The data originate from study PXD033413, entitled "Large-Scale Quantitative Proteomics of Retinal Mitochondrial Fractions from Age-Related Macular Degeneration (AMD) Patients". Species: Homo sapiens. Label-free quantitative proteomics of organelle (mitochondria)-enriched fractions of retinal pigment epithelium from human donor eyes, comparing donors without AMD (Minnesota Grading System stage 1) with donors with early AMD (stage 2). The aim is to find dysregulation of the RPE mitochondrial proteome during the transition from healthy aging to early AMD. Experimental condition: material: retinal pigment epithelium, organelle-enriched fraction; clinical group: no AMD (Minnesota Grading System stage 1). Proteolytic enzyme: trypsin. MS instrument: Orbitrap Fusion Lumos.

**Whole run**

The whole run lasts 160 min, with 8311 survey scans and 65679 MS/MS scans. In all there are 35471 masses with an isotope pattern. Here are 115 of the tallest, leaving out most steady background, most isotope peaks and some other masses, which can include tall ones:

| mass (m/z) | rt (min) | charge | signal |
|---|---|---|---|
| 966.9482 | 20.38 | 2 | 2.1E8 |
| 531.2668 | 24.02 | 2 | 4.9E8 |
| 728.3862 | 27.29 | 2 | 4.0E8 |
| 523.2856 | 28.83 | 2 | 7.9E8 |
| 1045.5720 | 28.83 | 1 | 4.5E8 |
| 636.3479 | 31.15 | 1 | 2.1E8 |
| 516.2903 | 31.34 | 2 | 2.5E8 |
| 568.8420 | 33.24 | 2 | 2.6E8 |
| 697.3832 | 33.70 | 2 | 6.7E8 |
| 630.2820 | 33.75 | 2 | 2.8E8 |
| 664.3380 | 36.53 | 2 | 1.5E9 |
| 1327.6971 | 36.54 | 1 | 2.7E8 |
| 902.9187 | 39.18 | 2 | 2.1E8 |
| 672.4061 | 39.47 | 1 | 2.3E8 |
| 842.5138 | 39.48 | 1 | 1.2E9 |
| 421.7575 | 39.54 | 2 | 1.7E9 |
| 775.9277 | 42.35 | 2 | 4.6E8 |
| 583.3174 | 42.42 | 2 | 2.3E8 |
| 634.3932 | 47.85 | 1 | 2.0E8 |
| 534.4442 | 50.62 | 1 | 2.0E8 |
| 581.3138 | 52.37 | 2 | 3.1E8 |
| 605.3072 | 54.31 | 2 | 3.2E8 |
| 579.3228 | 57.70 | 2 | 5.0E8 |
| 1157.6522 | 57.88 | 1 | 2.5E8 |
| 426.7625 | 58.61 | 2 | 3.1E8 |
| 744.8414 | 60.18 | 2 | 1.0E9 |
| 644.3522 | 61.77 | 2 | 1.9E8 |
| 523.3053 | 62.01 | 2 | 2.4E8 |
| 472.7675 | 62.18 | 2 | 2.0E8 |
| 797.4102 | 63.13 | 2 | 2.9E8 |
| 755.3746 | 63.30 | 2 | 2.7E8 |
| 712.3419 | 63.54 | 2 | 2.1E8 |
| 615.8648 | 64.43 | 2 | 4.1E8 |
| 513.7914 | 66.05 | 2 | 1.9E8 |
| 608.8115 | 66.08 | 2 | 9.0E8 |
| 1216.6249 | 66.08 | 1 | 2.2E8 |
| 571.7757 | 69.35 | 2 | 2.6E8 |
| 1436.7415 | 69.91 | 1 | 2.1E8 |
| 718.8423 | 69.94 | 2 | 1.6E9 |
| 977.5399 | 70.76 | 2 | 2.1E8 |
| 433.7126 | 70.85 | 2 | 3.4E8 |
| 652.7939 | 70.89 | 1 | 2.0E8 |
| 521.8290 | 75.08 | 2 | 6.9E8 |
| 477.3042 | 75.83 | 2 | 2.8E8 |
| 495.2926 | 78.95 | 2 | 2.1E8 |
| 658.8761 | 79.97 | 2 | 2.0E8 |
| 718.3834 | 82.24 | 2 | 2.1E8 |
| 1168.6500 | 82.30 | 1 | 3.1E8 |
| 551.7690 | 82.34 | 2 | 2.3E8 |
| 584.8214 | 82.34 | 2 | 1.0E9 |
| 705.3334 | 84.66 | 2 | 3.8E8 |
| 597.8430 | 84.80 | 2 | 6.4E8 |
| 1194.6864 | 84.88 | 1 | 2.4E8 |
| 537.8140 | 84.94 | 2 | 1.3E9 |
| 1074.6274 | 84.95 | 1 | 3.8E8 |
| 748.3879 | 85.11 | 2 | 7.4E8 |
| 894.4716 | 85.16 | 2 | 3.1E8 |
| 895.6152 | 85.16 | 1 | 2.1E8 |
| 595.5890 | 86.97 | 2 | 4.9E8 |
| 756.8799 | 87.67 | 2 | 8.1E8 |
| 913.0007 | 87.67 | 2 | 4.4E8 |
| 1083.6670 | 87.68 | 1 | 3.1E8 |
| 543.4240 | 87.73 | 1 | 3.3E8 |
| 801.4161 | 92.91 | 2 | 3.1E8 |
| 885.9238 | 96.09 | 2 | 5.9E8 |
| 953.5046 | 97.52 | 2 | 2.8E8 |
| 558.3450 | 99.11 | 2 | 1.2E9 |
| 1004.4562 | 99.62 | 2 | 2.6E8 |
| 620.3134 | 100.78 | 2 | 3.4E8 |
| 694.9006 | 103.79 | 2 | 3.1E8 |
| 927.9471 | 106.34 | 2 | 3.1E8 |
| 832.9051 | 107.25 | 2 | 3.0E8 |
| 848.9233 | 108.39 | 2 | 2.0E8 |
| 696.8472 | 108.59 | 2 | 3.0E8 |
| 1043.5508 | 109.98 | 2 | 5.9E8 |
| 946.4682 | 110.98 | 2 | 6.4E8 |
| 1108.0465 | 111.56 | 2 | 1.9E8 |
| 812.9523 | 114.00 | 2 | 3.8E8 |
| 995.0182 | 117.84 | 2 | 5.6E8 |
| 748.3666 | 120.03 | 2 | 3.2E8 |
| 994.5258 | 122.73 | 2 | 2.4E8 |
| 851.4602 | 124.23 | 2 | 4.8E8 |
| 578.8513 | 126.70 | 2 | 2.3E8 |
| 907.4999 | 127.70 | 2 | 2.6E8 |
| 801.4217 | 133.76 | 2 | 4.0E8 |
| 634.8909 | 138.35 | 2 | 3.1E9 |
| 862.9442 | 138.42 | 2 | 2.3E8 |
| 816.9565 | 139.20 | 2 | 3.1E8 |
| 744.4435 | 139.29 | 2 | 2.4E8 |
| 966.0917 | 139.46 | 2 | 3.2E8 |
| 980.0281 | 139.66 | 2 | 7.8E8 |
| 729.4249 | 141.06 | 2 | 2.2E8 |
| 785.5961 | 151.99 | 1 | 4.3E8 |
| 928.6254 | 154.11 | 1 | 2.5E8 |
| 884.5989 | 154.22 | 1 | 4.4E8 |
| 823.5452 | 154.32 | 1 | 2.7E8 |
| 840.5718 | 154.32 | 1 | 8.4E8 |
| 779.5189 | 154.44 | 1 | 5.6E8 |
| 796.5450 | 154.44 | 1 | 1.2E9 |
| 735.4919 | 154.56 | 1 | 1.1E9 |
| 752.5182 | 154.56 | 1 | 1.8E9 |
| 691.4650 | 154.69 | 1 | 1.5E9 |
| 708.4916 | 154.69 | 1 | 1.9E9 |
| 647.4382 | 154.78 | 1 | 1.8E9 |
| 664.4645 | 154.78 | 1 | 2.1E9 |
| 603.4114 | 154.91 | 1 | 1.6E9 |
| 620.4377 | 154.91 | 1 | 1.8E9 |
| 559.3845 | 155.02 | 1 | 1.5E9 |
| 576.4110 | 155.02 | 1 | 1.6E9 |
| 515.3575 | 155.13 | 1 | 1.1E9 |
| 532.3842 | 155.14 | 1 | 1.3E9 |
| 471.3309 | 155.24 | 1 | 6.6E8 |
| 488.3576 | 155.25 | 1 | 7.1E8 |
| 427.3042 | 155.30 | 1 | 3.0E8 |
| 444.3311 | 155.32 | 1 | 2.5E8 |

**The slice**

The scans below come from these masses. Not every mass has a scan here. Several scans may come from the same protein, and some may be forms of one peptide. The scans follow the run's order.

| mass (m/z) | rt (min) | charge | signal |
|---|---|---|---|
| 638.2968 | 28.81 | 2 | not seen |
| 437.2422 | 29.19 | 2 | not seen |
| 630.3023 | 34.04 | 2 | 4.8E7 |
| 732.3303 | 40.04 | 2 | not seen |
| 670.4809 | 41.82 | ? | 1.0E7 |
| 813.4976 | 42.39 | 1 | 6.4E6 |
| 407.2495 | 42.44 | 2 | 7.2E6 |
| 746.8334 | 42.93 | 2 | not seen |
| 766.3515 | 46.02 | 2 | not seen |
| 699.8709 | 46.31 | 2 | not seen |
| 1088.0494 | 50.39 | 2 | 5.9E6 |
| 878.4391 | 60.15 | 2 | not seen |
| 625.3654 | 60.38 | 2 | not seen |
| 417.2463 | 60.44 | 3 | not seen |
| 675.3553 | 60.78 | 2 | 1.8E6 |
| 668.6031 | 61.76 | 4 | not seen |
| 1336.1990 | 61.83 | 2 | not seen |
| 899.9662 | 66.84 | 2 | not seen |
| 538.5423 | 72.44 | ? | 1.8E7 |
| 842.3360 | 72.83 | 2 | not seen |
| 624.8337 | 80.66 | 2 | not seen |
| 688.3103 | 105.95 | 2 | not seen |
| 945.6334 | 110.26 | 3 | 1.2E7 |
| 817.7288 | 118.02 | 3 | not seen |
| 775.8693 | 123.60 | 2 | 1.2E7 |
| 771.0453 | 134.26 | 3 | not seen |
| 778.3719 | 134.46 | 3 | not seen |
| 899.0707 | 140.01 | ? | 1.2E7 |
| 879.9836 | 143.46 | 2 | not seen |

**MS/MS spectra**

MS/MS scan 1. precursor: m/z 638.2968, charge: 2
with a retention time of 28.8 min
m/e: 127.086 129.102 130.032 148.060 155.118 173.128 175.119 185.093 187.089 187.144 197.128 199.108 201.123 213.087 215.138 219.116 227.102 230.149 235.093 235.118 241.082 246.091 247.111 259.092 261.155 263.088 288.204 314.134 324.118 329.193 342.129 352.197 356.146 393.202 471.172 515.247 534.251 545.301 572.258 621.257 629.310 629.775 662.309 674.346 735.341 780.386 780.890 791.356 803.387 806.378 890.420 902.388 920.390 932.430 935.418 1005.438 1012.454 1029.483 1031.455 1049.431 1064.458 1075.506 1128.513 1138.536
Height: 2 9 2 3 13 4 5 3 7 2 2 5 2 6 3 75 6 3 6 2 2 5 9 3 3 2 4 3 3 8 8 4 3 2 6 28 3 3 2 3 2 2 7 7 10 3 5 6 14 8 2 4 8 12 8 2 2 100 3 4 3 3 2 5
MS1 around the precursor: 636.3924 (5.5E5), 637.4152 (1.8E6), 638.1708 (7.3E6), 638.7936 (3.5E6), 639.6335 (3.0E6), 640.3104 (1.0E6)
Likeliest peptide: M(ox)VPEEEQELR, near certain
From: Retinaldehyde-binding protein 1 (RLBP1, P12271)
Interpreted peaks: y1 = 175.119; VP internal = 197.128; PE-CO internal = 199.108; a2 = 219.116; PE internal = 227.102; EE-H2O internal = 241.082; b2 = 247.111; EE internal = 259.092; y2 = 288.204; PEE internal = 356.146; y8++ = 515.247; y4 = 545.301; y5 = 674.346; y6 = 803.387; y7 = 932.430; y8-NH3 = 1012.454; y8 = 1029.483

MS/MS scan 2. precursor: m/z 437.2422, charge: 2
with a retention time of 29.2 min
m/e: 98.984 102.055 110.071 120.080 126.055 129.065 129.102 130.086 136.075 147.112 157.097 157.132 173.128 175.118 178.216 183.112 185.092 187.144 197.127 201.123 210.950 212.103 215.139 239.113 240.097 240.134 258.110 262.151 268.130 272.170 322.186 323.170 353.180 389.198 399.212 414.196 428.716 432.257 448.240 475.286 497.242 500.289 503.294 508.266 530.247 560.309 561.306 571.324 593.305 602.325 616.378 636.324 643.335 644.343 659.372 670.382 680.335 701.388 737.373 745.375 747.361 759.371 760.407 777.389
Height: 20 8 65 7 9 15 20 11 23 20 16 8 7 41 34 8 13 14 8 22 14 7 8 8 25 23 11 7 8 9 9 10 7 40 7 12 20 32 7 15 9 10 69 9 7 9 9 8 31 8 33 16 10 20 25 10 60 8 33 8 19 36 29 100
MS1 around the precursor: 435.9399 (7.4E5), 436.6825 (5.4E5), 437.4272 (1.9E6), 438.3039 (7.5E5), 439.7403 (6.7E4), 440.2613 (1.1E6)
Likeliest peptide: EQIAGLSR, likely
From: Dystroglycan 1 (DAG1, Q14118), if the peptide is right
Interpreted peaks: a1 = 102.055; y1 = 175.118; b2-H2O = 240.097; b2 = 258.110; y2 = 262.151; b3-H2O = 353.180; y4 = 432.257; y5 = 503.294; y6 = 616.378

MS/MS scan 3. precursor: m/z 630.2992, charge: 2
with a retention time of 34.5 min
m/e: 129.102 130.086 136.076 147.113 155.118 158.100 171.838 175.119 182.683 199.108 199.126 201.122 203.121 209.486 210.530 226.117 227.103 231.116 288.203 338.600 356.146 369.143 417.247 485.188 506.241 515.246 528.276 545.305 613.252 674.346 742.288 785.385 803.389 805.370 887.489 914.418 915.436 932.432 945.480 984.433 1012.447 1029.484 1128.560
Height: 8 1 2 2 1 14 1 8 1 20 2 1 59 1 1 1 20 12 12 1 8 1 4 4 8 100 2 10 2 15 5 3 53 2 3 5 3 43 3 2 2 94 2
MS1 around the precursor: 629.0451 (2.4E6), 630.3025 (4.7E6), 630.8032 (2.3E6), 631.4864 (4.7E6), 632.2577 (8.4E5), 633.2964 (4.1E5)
Against scan 1, this peptide measures about 16.00 Da lighter. The peaks in common include that scan's y1, y2, y4, y5, y6, y7, y8 and y8++. Moved by the same mass: scan 1's b2 to 231.116.
Likeliest peptide: MVPEEEQELR, near certain
From: Retinaldehyde-binding protein 1 (RLBP1, P12271)
Interpreted peaks: y1 = 175.119; PE-CO internal = 199.108; a2 = 203.121; PE internal = 227.103; b2 = 231.116; y2 = 288.203; PEE internal = 356.146; y3 = 417.247; PEEE internal = 485.188; y8-H2O++ = 506.241; y8++ = 515.246; y4-NH3 = 528.276; y4 = 545.305; y5 = 674.346; PEEEQE internal = 742.288; y6-H2O = 785.385; y6 = 803.389; y7-H2O = 914.418; y7 = 932.432; y8 = 1029.484; y9 = 1128.560

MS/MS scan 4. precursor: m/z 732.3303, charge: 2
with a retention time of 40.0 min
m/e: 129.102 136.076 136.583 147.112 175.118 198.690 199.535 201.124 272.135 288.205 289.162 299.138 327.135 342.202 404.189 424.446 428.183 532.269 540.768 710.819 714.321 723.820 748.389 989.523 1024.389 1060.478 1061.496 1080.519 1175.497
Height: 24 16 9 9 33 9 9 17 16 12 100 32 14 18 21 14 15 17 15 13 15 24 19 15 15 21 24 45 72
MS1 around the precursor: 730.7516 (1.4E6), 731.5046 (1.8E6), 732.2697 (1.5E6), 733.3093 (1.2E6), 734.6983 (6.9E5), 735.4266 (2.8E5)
Likeliest peptide: unknown

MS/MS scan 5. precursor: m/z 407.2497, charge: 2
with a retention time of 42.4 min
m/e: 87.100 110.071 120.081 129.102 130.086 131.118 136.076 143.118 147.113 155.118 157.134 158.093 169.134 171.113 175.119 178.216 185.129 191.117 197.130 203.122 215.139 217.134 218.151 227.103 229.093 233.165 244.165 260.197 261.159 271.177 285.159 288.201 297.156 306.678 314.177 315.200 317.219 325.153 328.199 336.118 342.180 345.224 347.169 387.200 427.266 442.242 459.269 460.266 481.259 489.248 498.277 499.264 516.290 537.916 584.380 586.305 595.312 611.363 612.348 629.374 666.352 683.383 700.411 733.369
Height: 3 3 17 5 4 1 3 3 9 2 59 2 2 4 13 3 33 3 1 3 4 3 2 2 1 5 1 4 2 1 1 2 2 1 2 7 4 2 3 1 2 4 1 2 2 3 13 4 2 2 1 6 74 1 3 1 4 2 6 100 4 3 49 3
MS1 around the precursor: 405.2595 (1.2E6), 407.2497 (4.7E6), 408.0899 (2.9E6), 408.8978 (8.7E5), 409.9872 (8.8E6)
Likeliest peptide: LALGNGLR, near certain
From: Long-chain fatty acid transport protein 2 (SLC27A2, O14975) (or a close relative)
Interpreted peaks: LG-CO internal = 143.118; a2 = 157.134; y1-NH3 = 158.093; LG internal = 171.113; y1 = 175.119; b2 = 185.129; GNG internal = 229.093; y2-NH3 = 271.177; y2 = 288.201; y6-NH3++ = 306.678; y3-NH3 = 328.199; LGNG internal = 342.180; y3 = 345.224; y4-NH3 = 442.242; y4 = 459.269; y5-NH3 = 499.264; y5 = 516.290; y6-NH3 = 612.348; y6 = 629.374; y7-NH3 = 683.383; y7 = 700.411

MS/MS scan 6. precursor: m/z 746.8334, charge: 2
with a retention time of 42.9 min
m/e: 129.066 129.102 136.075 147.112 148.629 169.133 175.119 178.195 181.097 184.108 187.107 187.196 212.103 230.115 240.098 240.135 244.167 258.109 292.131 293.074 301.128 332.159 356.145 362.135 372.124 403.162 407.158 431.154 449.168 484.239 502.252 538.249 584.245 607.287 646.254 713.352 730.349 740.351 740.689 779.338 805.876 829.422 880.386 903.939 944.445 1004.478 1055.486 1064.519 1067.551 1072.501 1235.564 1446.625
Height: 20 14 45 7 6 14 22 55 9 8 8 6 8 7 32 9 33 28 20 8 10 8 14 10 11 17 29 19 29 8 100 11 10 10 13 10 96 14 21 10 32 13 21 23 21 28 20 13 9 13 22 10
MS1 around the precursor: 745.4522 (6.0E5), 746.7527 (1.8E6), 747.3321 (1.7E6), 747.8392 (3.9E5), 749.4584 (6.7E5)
Likeliest peptide: EQYQDVPMPEEK, near certain
From: Plakophilin-2 (PKP2, Q99959)
Interpreted peaks: y1-H2O = 129.102; immonium Y = 136.075; y1 = 147.112; a2 = 230.115; b2-H2O = 240.098; b2 = 258.109; QY internal = 292.131; PEE internal = 356.145; b3-H2O = 403.162; YQD internal = 407.158; y4-H2O = 484.239; y4 = 502.252; b5-H2O = 646.254; y6 = 730.349; y7 = 829.422; y8 = 944.445; y9-NH3 = 1055.486; y9 = 1072.501; y10 = 1235.564

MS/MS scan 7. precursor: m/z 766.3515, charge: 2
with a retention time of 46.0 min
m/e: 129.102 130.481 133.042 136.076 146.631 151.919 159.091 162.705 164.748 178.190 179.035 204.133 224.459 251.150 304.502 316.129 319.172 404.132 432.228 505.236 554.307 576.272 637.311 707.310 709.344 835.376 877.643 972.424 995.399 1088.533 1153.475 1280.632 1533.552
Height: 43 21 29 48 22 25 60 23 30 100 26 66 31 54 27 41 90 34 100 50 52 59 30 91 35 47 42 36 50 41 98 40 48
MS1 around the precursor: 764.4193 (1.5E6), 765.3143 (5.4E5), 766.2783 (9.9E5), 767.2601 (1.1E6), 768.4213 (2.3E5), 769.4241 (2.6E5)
Likeliest peptide: WEQDYHLQPMGK, very likely
From: Anoctamin-6 (ANO6, Q4KMQ2)
Interpreted peaks: y1-H2O = 129.102; immonium Y = 136.076; immonium W = 159.091; y2 = 204.133; b2 = 316.129; y4 = 432.228; b7 = 972.424; y9 = 1088.533

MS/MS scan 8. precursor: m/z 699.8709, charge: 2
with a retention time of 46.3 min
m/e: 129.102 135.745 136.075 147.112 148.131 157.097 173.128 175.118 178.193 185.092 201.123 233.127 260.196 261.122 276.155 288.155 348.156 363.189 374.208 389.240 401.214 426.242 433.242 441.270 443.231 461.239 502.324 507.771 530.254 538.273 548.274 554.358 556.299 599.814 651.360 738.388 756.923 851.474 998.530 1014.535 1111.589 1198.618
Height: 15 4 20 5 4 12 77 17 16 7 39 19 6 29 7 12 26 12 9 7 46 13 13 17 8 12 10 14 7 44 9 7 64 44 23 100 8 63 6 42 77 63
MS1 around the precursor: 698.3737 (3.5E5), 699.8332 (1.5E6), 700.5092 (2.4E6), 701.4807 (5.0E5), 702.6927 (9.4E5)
Likeliest peptide: TVSPYISIHPER, near certain
From: Integrin beta-8 (ITGB8, P26012)
Interpreted peaks: immonium Y = 136.075; SP-CO internal = 157.097; a2 = 173.128; y1 = 175.118; SP internal = 185.092; b2 = 201.123; PY-CO internal = 233.127; PY internal = 261.122; b3 = 288.155; SPY internal = 348.156; PYI internal = 374.208; y3 = 401.214; y7++ = 426.242; SPYI internal = 461.239; y8++ = 507.771; y4 = 538.273; b5 = 548.274; y9++ = 556.299; y10++ = 599.814; y5 = 651.360; y6 = 738.388; y7 = 851.474; b9 = 998.530; y8 = 1014.535; y9 = 1111.589; y10 = 1198.618

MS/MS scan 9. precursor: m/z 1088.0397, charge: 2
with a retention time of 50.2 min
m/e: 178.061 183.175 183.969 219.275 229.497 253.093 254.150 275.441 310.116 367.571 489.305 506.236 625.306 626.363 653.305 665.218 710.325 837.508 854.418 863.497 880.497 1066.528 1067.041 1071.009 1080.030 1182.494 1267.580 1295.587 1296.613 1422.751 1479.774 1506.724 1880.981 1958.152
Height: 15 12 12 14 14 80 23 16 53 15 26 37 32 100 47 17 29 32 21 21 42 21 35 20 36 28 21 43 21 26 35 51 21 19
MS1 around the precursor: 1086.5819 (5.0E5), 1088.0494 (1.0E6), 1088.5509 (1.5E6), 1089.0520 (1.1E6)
Likeliest peptide: DHGPVFGPC(cam)SQLPRHTLQ(deam)K, very likely
From: Retinaldehyde-binding protein 1 (RLBP1, P12271)
Interpreted peaks: b2 = 253.093; GPV internal = 254.150; b3 = 310.116; b5 = 506.236; a6 = 625.306; b6 = 653.305; b7 = 710.325; y7 = 880.497; b11 = 1182.494; a12 = 1267.580; b12 = 1295.587

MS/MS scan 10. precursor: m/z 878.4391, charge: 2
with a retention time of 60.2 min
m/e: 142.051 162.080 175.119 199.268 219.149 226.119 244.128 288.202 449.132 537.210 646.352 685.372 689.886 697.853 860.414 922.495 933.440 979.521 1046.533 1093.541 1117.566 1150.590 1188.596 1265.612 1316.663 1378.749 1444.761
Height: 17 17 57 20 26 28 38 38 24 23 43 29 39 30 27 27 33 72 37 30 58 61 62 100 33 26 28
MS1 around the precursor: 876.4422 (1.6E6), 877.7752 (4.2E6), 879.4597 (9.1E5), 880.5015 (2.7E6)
Likeliest peptide: not identified

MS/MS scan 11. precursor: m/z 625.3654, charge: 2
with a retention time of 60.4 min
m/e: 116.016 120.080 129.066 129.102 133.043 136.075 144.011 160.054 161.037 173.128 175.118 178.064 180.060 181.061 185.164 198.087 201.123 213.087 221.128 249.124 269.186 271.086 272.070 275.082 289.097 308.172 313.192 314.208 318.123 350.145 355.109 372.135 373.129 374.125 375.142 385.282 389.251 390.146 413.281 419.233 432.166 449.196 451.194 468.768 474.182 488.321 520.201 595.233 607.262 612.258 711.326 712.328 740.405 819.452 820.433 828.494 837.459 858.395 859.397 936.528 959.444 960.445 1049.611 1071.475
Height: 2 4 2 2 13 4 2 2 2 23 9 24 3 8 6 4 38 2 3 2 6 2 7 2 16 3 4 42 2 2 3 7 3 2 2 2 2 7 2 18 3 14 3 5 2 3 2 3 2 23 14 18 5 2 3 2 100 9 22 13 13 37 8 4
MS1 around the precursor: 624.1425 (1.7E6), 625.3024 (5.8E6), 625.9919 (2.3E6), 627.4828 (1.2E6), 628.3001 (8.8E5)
Likeliest peptide: SLLVPDHVITR, near certain
From: Adenylate kinase 4, mitochondrial (AK4, P27144)
Interpreted peaks: a2 = 173.128; y1 = 175.118; b2 = 201.123; PD internal = 213.087; y5++ = 313.192; b3 = 314.208; PDH internal = 350.145; y3 = 389.251; y7++ = 419.233; y8++ = 468.768; y4 = 488.321; y6 = 740.405; y7-H2O = 819.452; y7-NH3 = 820.433; y7 = 837.459; y8 = 936.528; y9 = 1049.611

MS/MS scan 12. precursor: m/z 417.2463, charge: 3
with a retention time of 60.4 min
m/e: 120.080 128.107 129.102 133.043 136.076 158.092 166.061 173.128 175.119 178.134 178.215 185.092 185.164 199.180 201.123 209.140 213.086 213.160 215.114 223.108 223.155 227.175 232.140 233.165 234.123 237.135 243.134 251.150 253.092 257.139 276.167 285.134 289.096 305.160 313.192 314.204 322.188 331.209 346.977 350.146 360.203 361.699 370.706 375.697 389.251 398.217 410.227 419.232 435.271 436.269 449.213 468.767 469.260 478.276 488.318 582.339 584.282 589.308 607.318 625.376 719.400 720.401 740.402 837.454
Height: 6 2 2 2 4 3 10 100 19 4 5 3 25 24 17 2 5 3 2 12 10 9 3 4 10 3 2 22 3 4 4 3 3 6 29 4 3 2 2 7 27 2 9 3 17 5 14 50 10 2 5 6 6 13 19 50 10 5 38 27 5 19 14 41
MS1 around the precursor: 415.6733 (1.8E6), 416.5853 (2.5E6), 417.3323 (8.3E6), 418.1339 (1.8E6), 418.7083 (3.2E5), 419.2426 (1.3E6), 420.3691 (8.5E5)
The same neutral mass as scan 11, in a different charge state and at about the same time. Recurring here: scan 11's y1, y3, y4, y5++, y6, y7, y7++ and y8++.
Likeliest peptide: SLLVPDHVITR, near certain
From: Adenylate kinase 4, mitochondrial (AK4, P27144)
Interpreted peaks: y1-NH3 = 158.092; a2 = 173.128; y1 = 175.119; PD-CO internal = 185.092; LV-CO internal = 185.164; LL-CO internal = 199.180; b2 = 201.123; HV-CO internal = 209.140; PD internal = 213.086; LV internal = 213.160; LL internal = 227.175; HV internal = 237.135; DH internal = 253.092; y2 = 276.167; y5++ = 313.192; b3 = 314.204; PDH internal = 350.146; y6-H2O++ = 361.699; y6++ = 370.706; y3 = 389.251; y7-H2O++ = 410.227; y7++ = 419.232; VPDH internal = 449.213; y8++ = 468.767; y4 = 488.318; y5 = 625.376; y6 = 740.402; y7 = 837.454

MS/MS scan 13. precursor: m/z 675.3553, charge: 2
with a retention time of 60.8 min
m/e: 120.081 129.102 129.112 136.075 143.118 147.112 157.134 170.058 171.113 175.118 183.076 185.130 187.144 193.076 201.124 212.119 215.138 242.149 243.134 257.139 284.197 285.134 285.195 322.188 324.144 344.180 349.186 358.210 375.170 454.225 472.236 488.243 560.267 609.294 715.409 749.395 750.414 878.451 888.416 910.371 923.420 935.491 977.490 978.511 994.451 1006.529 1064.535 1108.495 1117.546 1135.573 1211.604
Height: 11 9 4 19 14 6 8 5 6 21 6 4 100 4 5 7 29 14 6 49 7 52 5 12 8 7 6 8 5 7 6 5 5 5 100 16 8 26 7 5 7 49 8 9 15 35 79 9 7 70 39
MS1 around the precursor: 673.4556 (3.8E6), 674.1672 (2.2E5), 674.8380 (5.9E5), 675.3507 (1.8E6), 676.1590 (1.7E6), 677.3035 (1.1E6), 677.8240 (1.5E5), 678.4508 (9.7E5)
Likeliest peptide: TIEAGYPGVLSSR, near certain
From: Retinaldehyde-binding protein 1 (RLBP1, P12271)
Interpreted peaks: immonium R = 129.112; immonium Y = 136.075; y1 = 175.118; a2 = 187.144; LS internal = 201.124; b2 = 215.138; IE internal = 243.134; b3 = 344.180; y3 = 349.186; y7++ = 358.210; b5-H2O = 454.225; b5 = 472.236; y7 = 715.409; y9 = 935.491; y10 = 1006.529; y11 = 1135.573

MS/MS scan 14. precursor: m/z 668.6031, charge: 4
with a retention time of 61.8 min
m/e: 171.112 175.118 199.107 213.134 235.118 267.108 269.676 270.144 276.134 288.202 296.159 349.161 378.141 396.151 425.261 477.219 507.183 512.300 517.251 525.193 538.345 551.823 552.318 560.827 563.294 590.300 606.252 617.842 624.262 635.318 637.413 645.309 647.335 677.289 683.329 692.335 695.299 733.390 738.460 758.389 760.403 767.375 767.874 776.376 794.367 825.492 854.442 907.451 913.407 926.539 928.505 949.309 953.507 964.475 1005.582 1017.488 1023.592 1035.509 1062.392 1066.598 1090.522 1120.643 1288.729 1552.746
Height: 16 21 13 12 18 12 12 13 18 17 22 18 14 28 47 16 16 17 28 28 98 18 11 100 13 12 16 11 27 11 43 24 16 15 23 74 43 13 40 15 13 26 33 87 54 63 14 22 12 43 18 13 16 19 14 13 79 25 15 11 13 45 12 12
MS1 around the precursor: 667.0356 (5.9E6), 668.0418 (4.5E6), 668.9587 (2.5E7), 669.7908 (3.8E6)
Likeliest peptide: EEHEVAVLGAPHNPAPPTSTVIHIR, near certain
From: Interferon-induced transmembrane protein 3 (IFITM3, Q01628)
Interpreted peaks: VA internal = 171.112; y1 = 175.118; PT internal = 199.107; y3++ = 213.134; PH internal = 235.118; EH internal = 267.108; y4++ = 269.676; y2 = 288.202; PPT internal = 296.159; PHN internal = 349.161; b3-H2O = 378.141; b3 = 396.151; y3 = 425.261; b4-H2O = 507.183; y9++ = 512.300; PHNPA internal = 517.251; b4 = 525.193; y4 = 538.345; y10-H2O++ = 551.823; y10-NH3++ = 552.318; y10++ = 560.827; b5-H2O = 606.252; b5 = 624.262; b12++ = 635.318; y5 = 637.413; b6-H2O = 677.289; b13-H2O++ = 683.329; b13++ = 692.335; b6 = 695.299; y6 = 738.460; b15-H2O++ = 767.375; b15-H2O++ 13C = 767.874; b15++ = 776.376; b7 = 794.367; y7 = 825.492; b8 = 907.451; y8 = 926.539; b9 = 964.475; y9-H2O = 1005.582; b10-H2O = 1017.488; y9 = 1023.592; b10 = 1035.509; y10 = 1120.643; y12 = 1288.729

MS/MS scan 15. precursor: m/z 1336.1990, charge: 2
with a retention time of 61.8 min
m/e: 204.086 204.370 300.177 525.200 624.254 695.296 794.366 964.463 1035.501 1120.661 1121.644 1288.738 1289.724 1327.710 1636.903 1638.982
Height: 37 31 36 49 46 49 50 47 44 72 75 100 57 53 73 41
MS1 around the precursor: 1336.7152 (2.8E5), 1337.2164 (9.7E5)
Same neutral mass as scan 14, in a different charge state and at about the same time. Shared peaks include scan 14's b4, b5, b6, b7, b9, b10, y10 and y12.
Likeliest peptide: EEHEVAVLGAPHNPAPPTSTVIHIR, very likely
From: Interferon-induced transmembrane protein 3 (IFITM3, Q01628)
Interpreted peaks: b4 = 525.200; b5 = 624.254; b6 = 695.296; b7 = 794.366; b9 = 964.463; b10 = 1035.501; y10 = 1120.661; y12 = 1288.738; prec-NH3++ = 1327.710; y15 = 1636.903

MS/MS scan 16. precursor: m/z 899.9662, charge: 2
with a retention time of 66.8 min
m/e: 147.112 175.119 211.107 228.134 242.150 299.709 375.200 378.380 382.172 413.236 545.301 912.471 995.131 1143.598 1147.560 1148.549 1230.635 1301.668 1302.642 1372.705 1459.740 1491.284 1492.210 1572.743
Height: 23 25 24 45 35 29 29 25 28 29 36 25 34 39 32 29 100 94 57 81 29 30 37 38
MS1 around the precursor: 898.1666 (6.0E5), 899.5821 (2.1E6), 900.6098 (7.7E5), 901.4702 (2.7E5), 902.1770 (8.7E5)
Likeliest peptide: VQAQAASGEELAVAVAER, very likely
From: Retinaldehyde-binding protein 1 (RLBP1, P12271)
Interpreted peaks: y1 = 175.119; b2-NH3 = 211.107; b2 = 228.134; AVA internal = 242.150; y3 = 375.200; ELAV internal = 413.236; y5 = 545.301; y11 = 1143.598; y12 = 1230.635; y13 = 1301.668; y14 = 1372.705

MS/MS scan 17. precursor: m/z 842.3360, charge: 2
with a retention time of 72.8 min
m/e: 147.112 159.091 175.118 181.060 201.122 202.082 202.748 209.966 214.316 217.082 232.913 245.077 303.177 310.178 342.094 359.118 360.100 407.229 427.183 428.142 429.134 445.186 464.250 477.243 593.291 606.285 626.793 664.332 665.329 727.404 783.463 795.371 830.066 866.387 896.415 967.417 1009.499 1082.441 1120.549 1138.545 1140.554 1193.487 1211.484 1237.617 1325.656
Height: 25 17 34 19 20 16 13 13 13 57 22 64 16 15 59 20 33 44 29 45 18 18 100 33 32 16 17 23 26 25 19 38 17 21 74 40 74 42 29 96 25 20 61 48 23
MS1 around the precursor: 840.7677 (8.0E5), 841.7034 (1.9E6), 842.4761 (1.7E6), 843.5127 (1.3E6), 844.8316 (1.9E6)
Likeliest peptide: EDDIEDTMEESGWK, near certain
From: Transmembrane 9 superfamily member 4 (TM9SF4, Q92544)
Interpreted peaks: y1 = 147.112; immonium W = 159.091; a2 = 217.082; b2 = 245.077; b3-H2O = 342.094; b3 = 360.100; y4 = 477.243; y5 = 606.285; y8 = 967.417; y9 = 1082.441; y10 = 1211.484
Likely also present: DENSVELTMAEGPYK, charge 2, m/z 841.88; its peaks: b3 = 359.118; y3 = 407.229; y4 = 464.250; y5 = 593.291; y6 = 664.332; y7 = 795.371; y8 = 896.415; y9 = 1009.499; y10 = 1138.545

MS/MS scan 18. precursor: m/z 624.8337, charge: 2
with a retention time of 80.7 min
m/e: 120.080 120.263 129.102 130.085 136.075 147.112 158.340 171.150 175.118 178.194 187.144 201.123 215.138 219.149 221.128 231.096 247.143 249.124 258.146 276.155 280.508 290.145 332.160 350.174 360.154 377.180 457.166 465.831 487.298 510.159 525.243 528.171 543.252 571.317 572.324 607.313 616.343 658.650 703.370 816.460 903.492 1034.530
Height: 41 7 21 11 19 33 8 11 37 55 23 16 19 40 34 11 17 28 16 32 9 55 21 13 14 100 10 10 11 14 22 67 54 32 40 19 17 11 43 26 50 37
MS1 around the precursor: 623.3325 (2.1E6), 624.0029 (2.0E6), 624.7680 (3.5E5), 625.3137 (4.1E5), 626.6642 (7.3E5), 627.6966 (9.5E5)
Likeliest peptide: LTMSLSELGAAR, near certain
From: Protein hinderin (KIAA1328, Q86T90)
Interpreted peaks: y1 = 175.118; a2 = 187.144; b2 = 215.138; MSL internal = 332.160; y5 = 487.298; y6 = 616.343; y7 = 703.370; y8 = 816.460; y9 = 903.492; y10 = 1034.530

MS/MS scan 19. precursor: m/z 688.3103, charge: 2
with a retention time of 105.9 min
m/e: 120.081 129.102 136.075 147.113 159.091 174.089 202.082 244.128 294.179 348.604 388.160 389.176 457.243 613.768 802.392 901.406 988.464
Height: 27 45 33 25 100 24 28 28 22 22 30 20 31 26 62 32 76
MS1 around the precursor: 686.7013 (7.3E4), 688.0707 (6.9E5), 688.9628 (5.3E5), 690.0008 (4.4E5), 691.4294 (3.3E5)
Likeliest peptide: NSWSSLEDYFK, near certain
From: Protein Aster-C (GRAMD1C, Q8IYS0)
Interpreted peaks: immonium F = 120.081; y1-H2O = 129.102; immonium Y = 136.075; y1 = 147.113; immonium W = 159.091; a2 = 174.089; b2 = 202.082; y2 = 294.179; b3 = 388.160; y3 = 457.243; y8 = 988.464

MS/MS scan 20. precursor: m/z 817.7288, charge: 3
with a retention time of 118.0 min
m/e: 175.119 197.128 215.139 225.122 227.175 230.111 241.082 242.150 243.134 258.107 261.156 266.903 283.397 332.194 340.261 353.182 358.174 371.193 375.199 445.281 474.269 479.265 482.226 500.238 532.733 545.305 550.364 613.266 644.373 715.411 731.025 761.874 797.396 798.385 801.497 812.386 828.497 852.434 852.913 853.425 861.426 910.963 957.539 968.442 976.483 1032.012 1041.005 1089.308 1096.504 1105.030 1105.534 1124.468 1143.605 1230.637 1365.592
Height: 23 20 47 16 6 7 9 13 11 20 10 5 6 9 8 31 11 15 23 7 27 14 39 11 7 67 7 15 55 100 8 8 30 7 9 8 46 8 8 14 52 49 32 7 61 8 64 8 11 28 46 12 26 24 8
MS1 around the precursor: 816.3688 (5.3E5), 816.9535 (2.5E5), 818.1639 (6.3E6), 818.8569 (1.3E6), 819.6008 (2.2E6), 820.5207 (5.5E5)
Likeliest peptide: none found

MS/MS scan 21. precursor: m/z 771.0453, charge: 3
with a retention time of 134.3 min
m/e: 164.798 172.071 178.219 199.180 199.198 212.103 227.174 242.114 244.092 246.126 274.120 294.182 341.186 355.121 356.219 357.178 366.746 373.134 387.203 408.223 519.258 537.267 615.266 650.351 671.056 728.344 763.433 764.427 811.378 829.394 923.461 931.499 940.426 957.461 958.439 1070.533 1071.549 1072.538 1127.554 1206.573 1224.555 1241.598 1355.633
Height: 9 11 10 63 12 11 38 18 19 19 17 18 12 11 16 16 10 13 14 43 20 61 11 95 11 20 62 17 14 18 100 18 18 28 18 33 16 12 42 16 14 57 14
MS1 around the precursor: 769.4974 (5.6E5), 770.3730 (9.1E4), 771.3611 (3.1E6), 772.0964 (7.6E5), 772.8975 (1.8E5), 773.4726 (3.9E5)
Likeliest peptide: LLENEETQINGFC(cam)IIENFK, near certain
From: Retinaldehyde-binding protein 1 (RLBP1, P12271)
Interpreted peaks: NG internal = 172.071; a2 = 199.180; b2 = 227.174; EN internal = 244.092; C(cam)I-CO internal = 246.126; C(cam)I internal = 274.120; y2 = 294.182; b3 = 356.219; LEN internal = 357.178; ENE internal = 373.134; C(cam)II internal = 387.203; y3 = 408.223; y4-H2O = 519.258; y4 = 537.267; y5 = 650.351; b6 = 728.344; y6 = 763.433; b7-H2O = 811.378; b7 = 829.394; y7 = 923.461; b8-NH3 = 940.426; b8 = 957.461; b9 = 1070.533; y9 = 1127.554; b11 = 1241.598

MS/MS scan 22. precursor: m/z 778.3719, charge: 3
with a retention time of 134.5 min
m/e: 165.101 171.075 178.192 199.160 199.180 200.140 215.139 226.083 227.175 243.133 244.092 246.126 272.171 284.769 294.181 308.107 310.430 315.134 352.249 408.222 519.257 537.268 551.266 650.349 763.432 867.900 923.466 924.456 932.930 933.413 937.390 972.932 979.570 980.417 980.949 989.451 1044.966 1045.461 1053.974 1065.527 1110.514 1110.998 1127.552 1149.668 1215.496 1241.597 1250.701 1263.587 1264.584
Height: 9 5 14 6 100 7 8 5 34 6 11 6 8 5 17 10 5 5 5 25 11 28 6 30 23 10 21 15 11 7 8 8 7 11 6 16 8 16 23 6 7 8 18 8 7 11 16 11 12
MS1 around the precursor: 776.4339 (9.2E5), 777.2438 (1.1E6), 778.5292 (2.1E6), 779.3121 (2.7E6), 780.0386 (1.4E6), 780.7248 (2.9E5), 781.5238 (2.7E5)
Compared with scan 21, the neutral mass is about 21.98 Da heavier. Shared peaks include that scan's b2, y2, y3, y4, y5, y6, y7 and y9. Moved by the same mass: that scan's b11 to 1263.587.
Likeliest peptide: LLENEETQINGFC(cam)IIENFK plus a sodium ion in place of a proton (+21.982 Da), site not determined, very likely
From: Retinaldehyde-binding protein 1 (RLBP1, P12271)
Interpreted peaks: a2 = 199.180; LE-CO internal = 215.139; EN-H2O internal = 226.083; b2 = 227.175; LE internal = 243.133; EN internal = 244.092; y2 = 294.181; FC(cam) internal = 308.107; y3 = 408.222; y4-H2O = 519.257; y4 = 537.268; y5 = 650.349; y6 = 763.432; y14++ = 867.900; y7 = 923.466; y16++ = 989.451; y17-H2O++ = 1044.966; y17-NH3++ = 1045.461; y17++ = 1053.974; y18++ = 1110.514; y9 = 1127.552; y10 = 1241.597; b11 = 1263.587; b11 13C = 1264.584

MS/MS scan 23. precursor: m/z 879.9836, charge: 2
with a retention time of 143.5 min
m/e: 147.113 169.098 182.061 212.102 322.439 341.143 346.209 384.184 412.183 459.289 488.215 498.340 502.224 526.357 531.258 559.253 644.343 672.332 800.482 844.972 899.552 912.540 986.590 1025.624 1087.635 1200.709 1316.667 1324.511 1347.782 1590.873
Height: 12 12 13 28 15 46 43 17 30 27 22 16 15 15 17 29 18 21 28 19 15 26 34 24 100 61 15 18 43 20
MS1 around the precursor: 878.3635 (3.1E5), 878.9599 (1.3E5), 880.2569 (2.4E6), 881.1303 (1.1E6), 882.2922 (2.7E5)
Likeliest peptide: APNEFLTSVVELIGAAK, near certain
From: Connector enhancer of kinase suppressor of ras 3 (CNKSR3, Q6P9H4) (or a close relative)
Interpreted peaks: y1 = 147.113; b2 = 169.098; PN internal = 212.102; PNE internal = 341.143; y4 = 346.209; b4 = 412.183; y5 = 459.289; PNEF internal = 488.215; a5 = 531.258; b5 = 559.253; a6 = 644.343; b6 = 672.332; y8 = 800.482; y9 = 899.552; y10 = 986.590; y11 = 1087.635; y12 = 1200.709; y13 = 1347.782; y15 = 1590.873

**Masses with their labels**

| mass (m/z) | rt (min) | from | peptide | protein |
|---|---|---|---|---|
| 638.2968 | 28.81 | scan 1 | M(ox)VPEEEQELR | RLBP1 |
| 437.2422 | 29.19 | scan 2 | EQIAGLSR (uncertain) | DAG1, if the peptide is right |
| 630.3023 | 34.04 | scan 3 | MVPEEEQELR | RLBP1 |
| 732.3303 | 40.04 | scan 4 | unknown | - |
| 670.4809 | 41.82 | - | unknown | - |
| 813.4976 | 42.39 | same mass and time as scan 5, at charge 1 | LALGNGLR | SLC27A2 (or a close relative) |
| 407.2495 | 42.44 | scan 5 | LALGNGLR | SLC27A2 (or a close relative) |
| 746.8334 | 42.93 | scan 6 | EQYQDVPMPEEK | PKP2 |
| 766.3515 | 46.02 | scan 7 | WEQDYHLQPMGK | ANO6 |
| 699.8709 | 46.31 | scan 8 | TVSPYISIHPER | ITGB8 |
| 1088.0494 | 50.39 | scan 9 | DHGPVFGPC(cam)SQLPRHTLQ(deam)K | RLBP1 |
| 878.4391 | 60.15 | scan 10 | unknown | - |
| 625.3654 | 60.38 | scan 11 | SLLVPDHVITR | AK4 |
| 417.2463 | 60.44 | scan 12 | SLLVPDHVITR | AK4 |
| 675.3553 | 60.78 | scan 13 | TIEAGYPGVLSSR | RLBP1 |
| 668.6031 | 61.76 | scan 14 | EEHEVAVLGAPHNPAPPTSTVIHIR | IFITM3 |
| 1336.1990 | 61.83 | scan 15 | EEHEVAVLGAPHNPAPPTSTVIHIR | IFITM3 |
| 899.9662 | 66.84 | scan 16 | VQAQAASGEELAVAVAER | RLBP1 |
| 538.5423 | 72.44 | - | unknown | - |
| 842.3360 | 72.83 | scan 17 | EDDIEDTMEESGWK | TM9SF4 |
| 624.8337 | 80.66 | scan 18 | LTMSLSELGAAR | KIAA1328 |
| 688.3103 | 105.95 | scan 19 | NSWSSLEDYFK | GRAMD1C |
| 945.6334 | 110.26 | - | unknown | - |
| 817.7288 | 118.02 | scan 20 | unknown | - |
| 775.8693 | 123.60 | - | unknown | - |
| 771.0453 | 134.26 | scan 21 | LLENEETQINGFC(cam)IIENFK | RLBP1 |
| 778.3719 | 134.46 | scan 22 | LLENEETQINGFC(cam)IIENFK with a sodium ion in place of a proton (+21.982 Da) (unlocalised) | RLBP1 |
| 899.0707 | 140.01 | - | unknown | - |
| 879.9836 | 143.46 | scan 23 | APNEFLTSVVELIGAAK | CNKSR3 (or a close relative) |

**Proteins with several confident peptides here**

- Scans 1, 3, 9, 13, 16, 21 and 22: 5 peptides of Retinaldehyde-binding protein 1 (RLBP1, P12271). These scans cover residues 10-19, 29-47, 70-87, 139-151 and 187-205 of its 317 residues.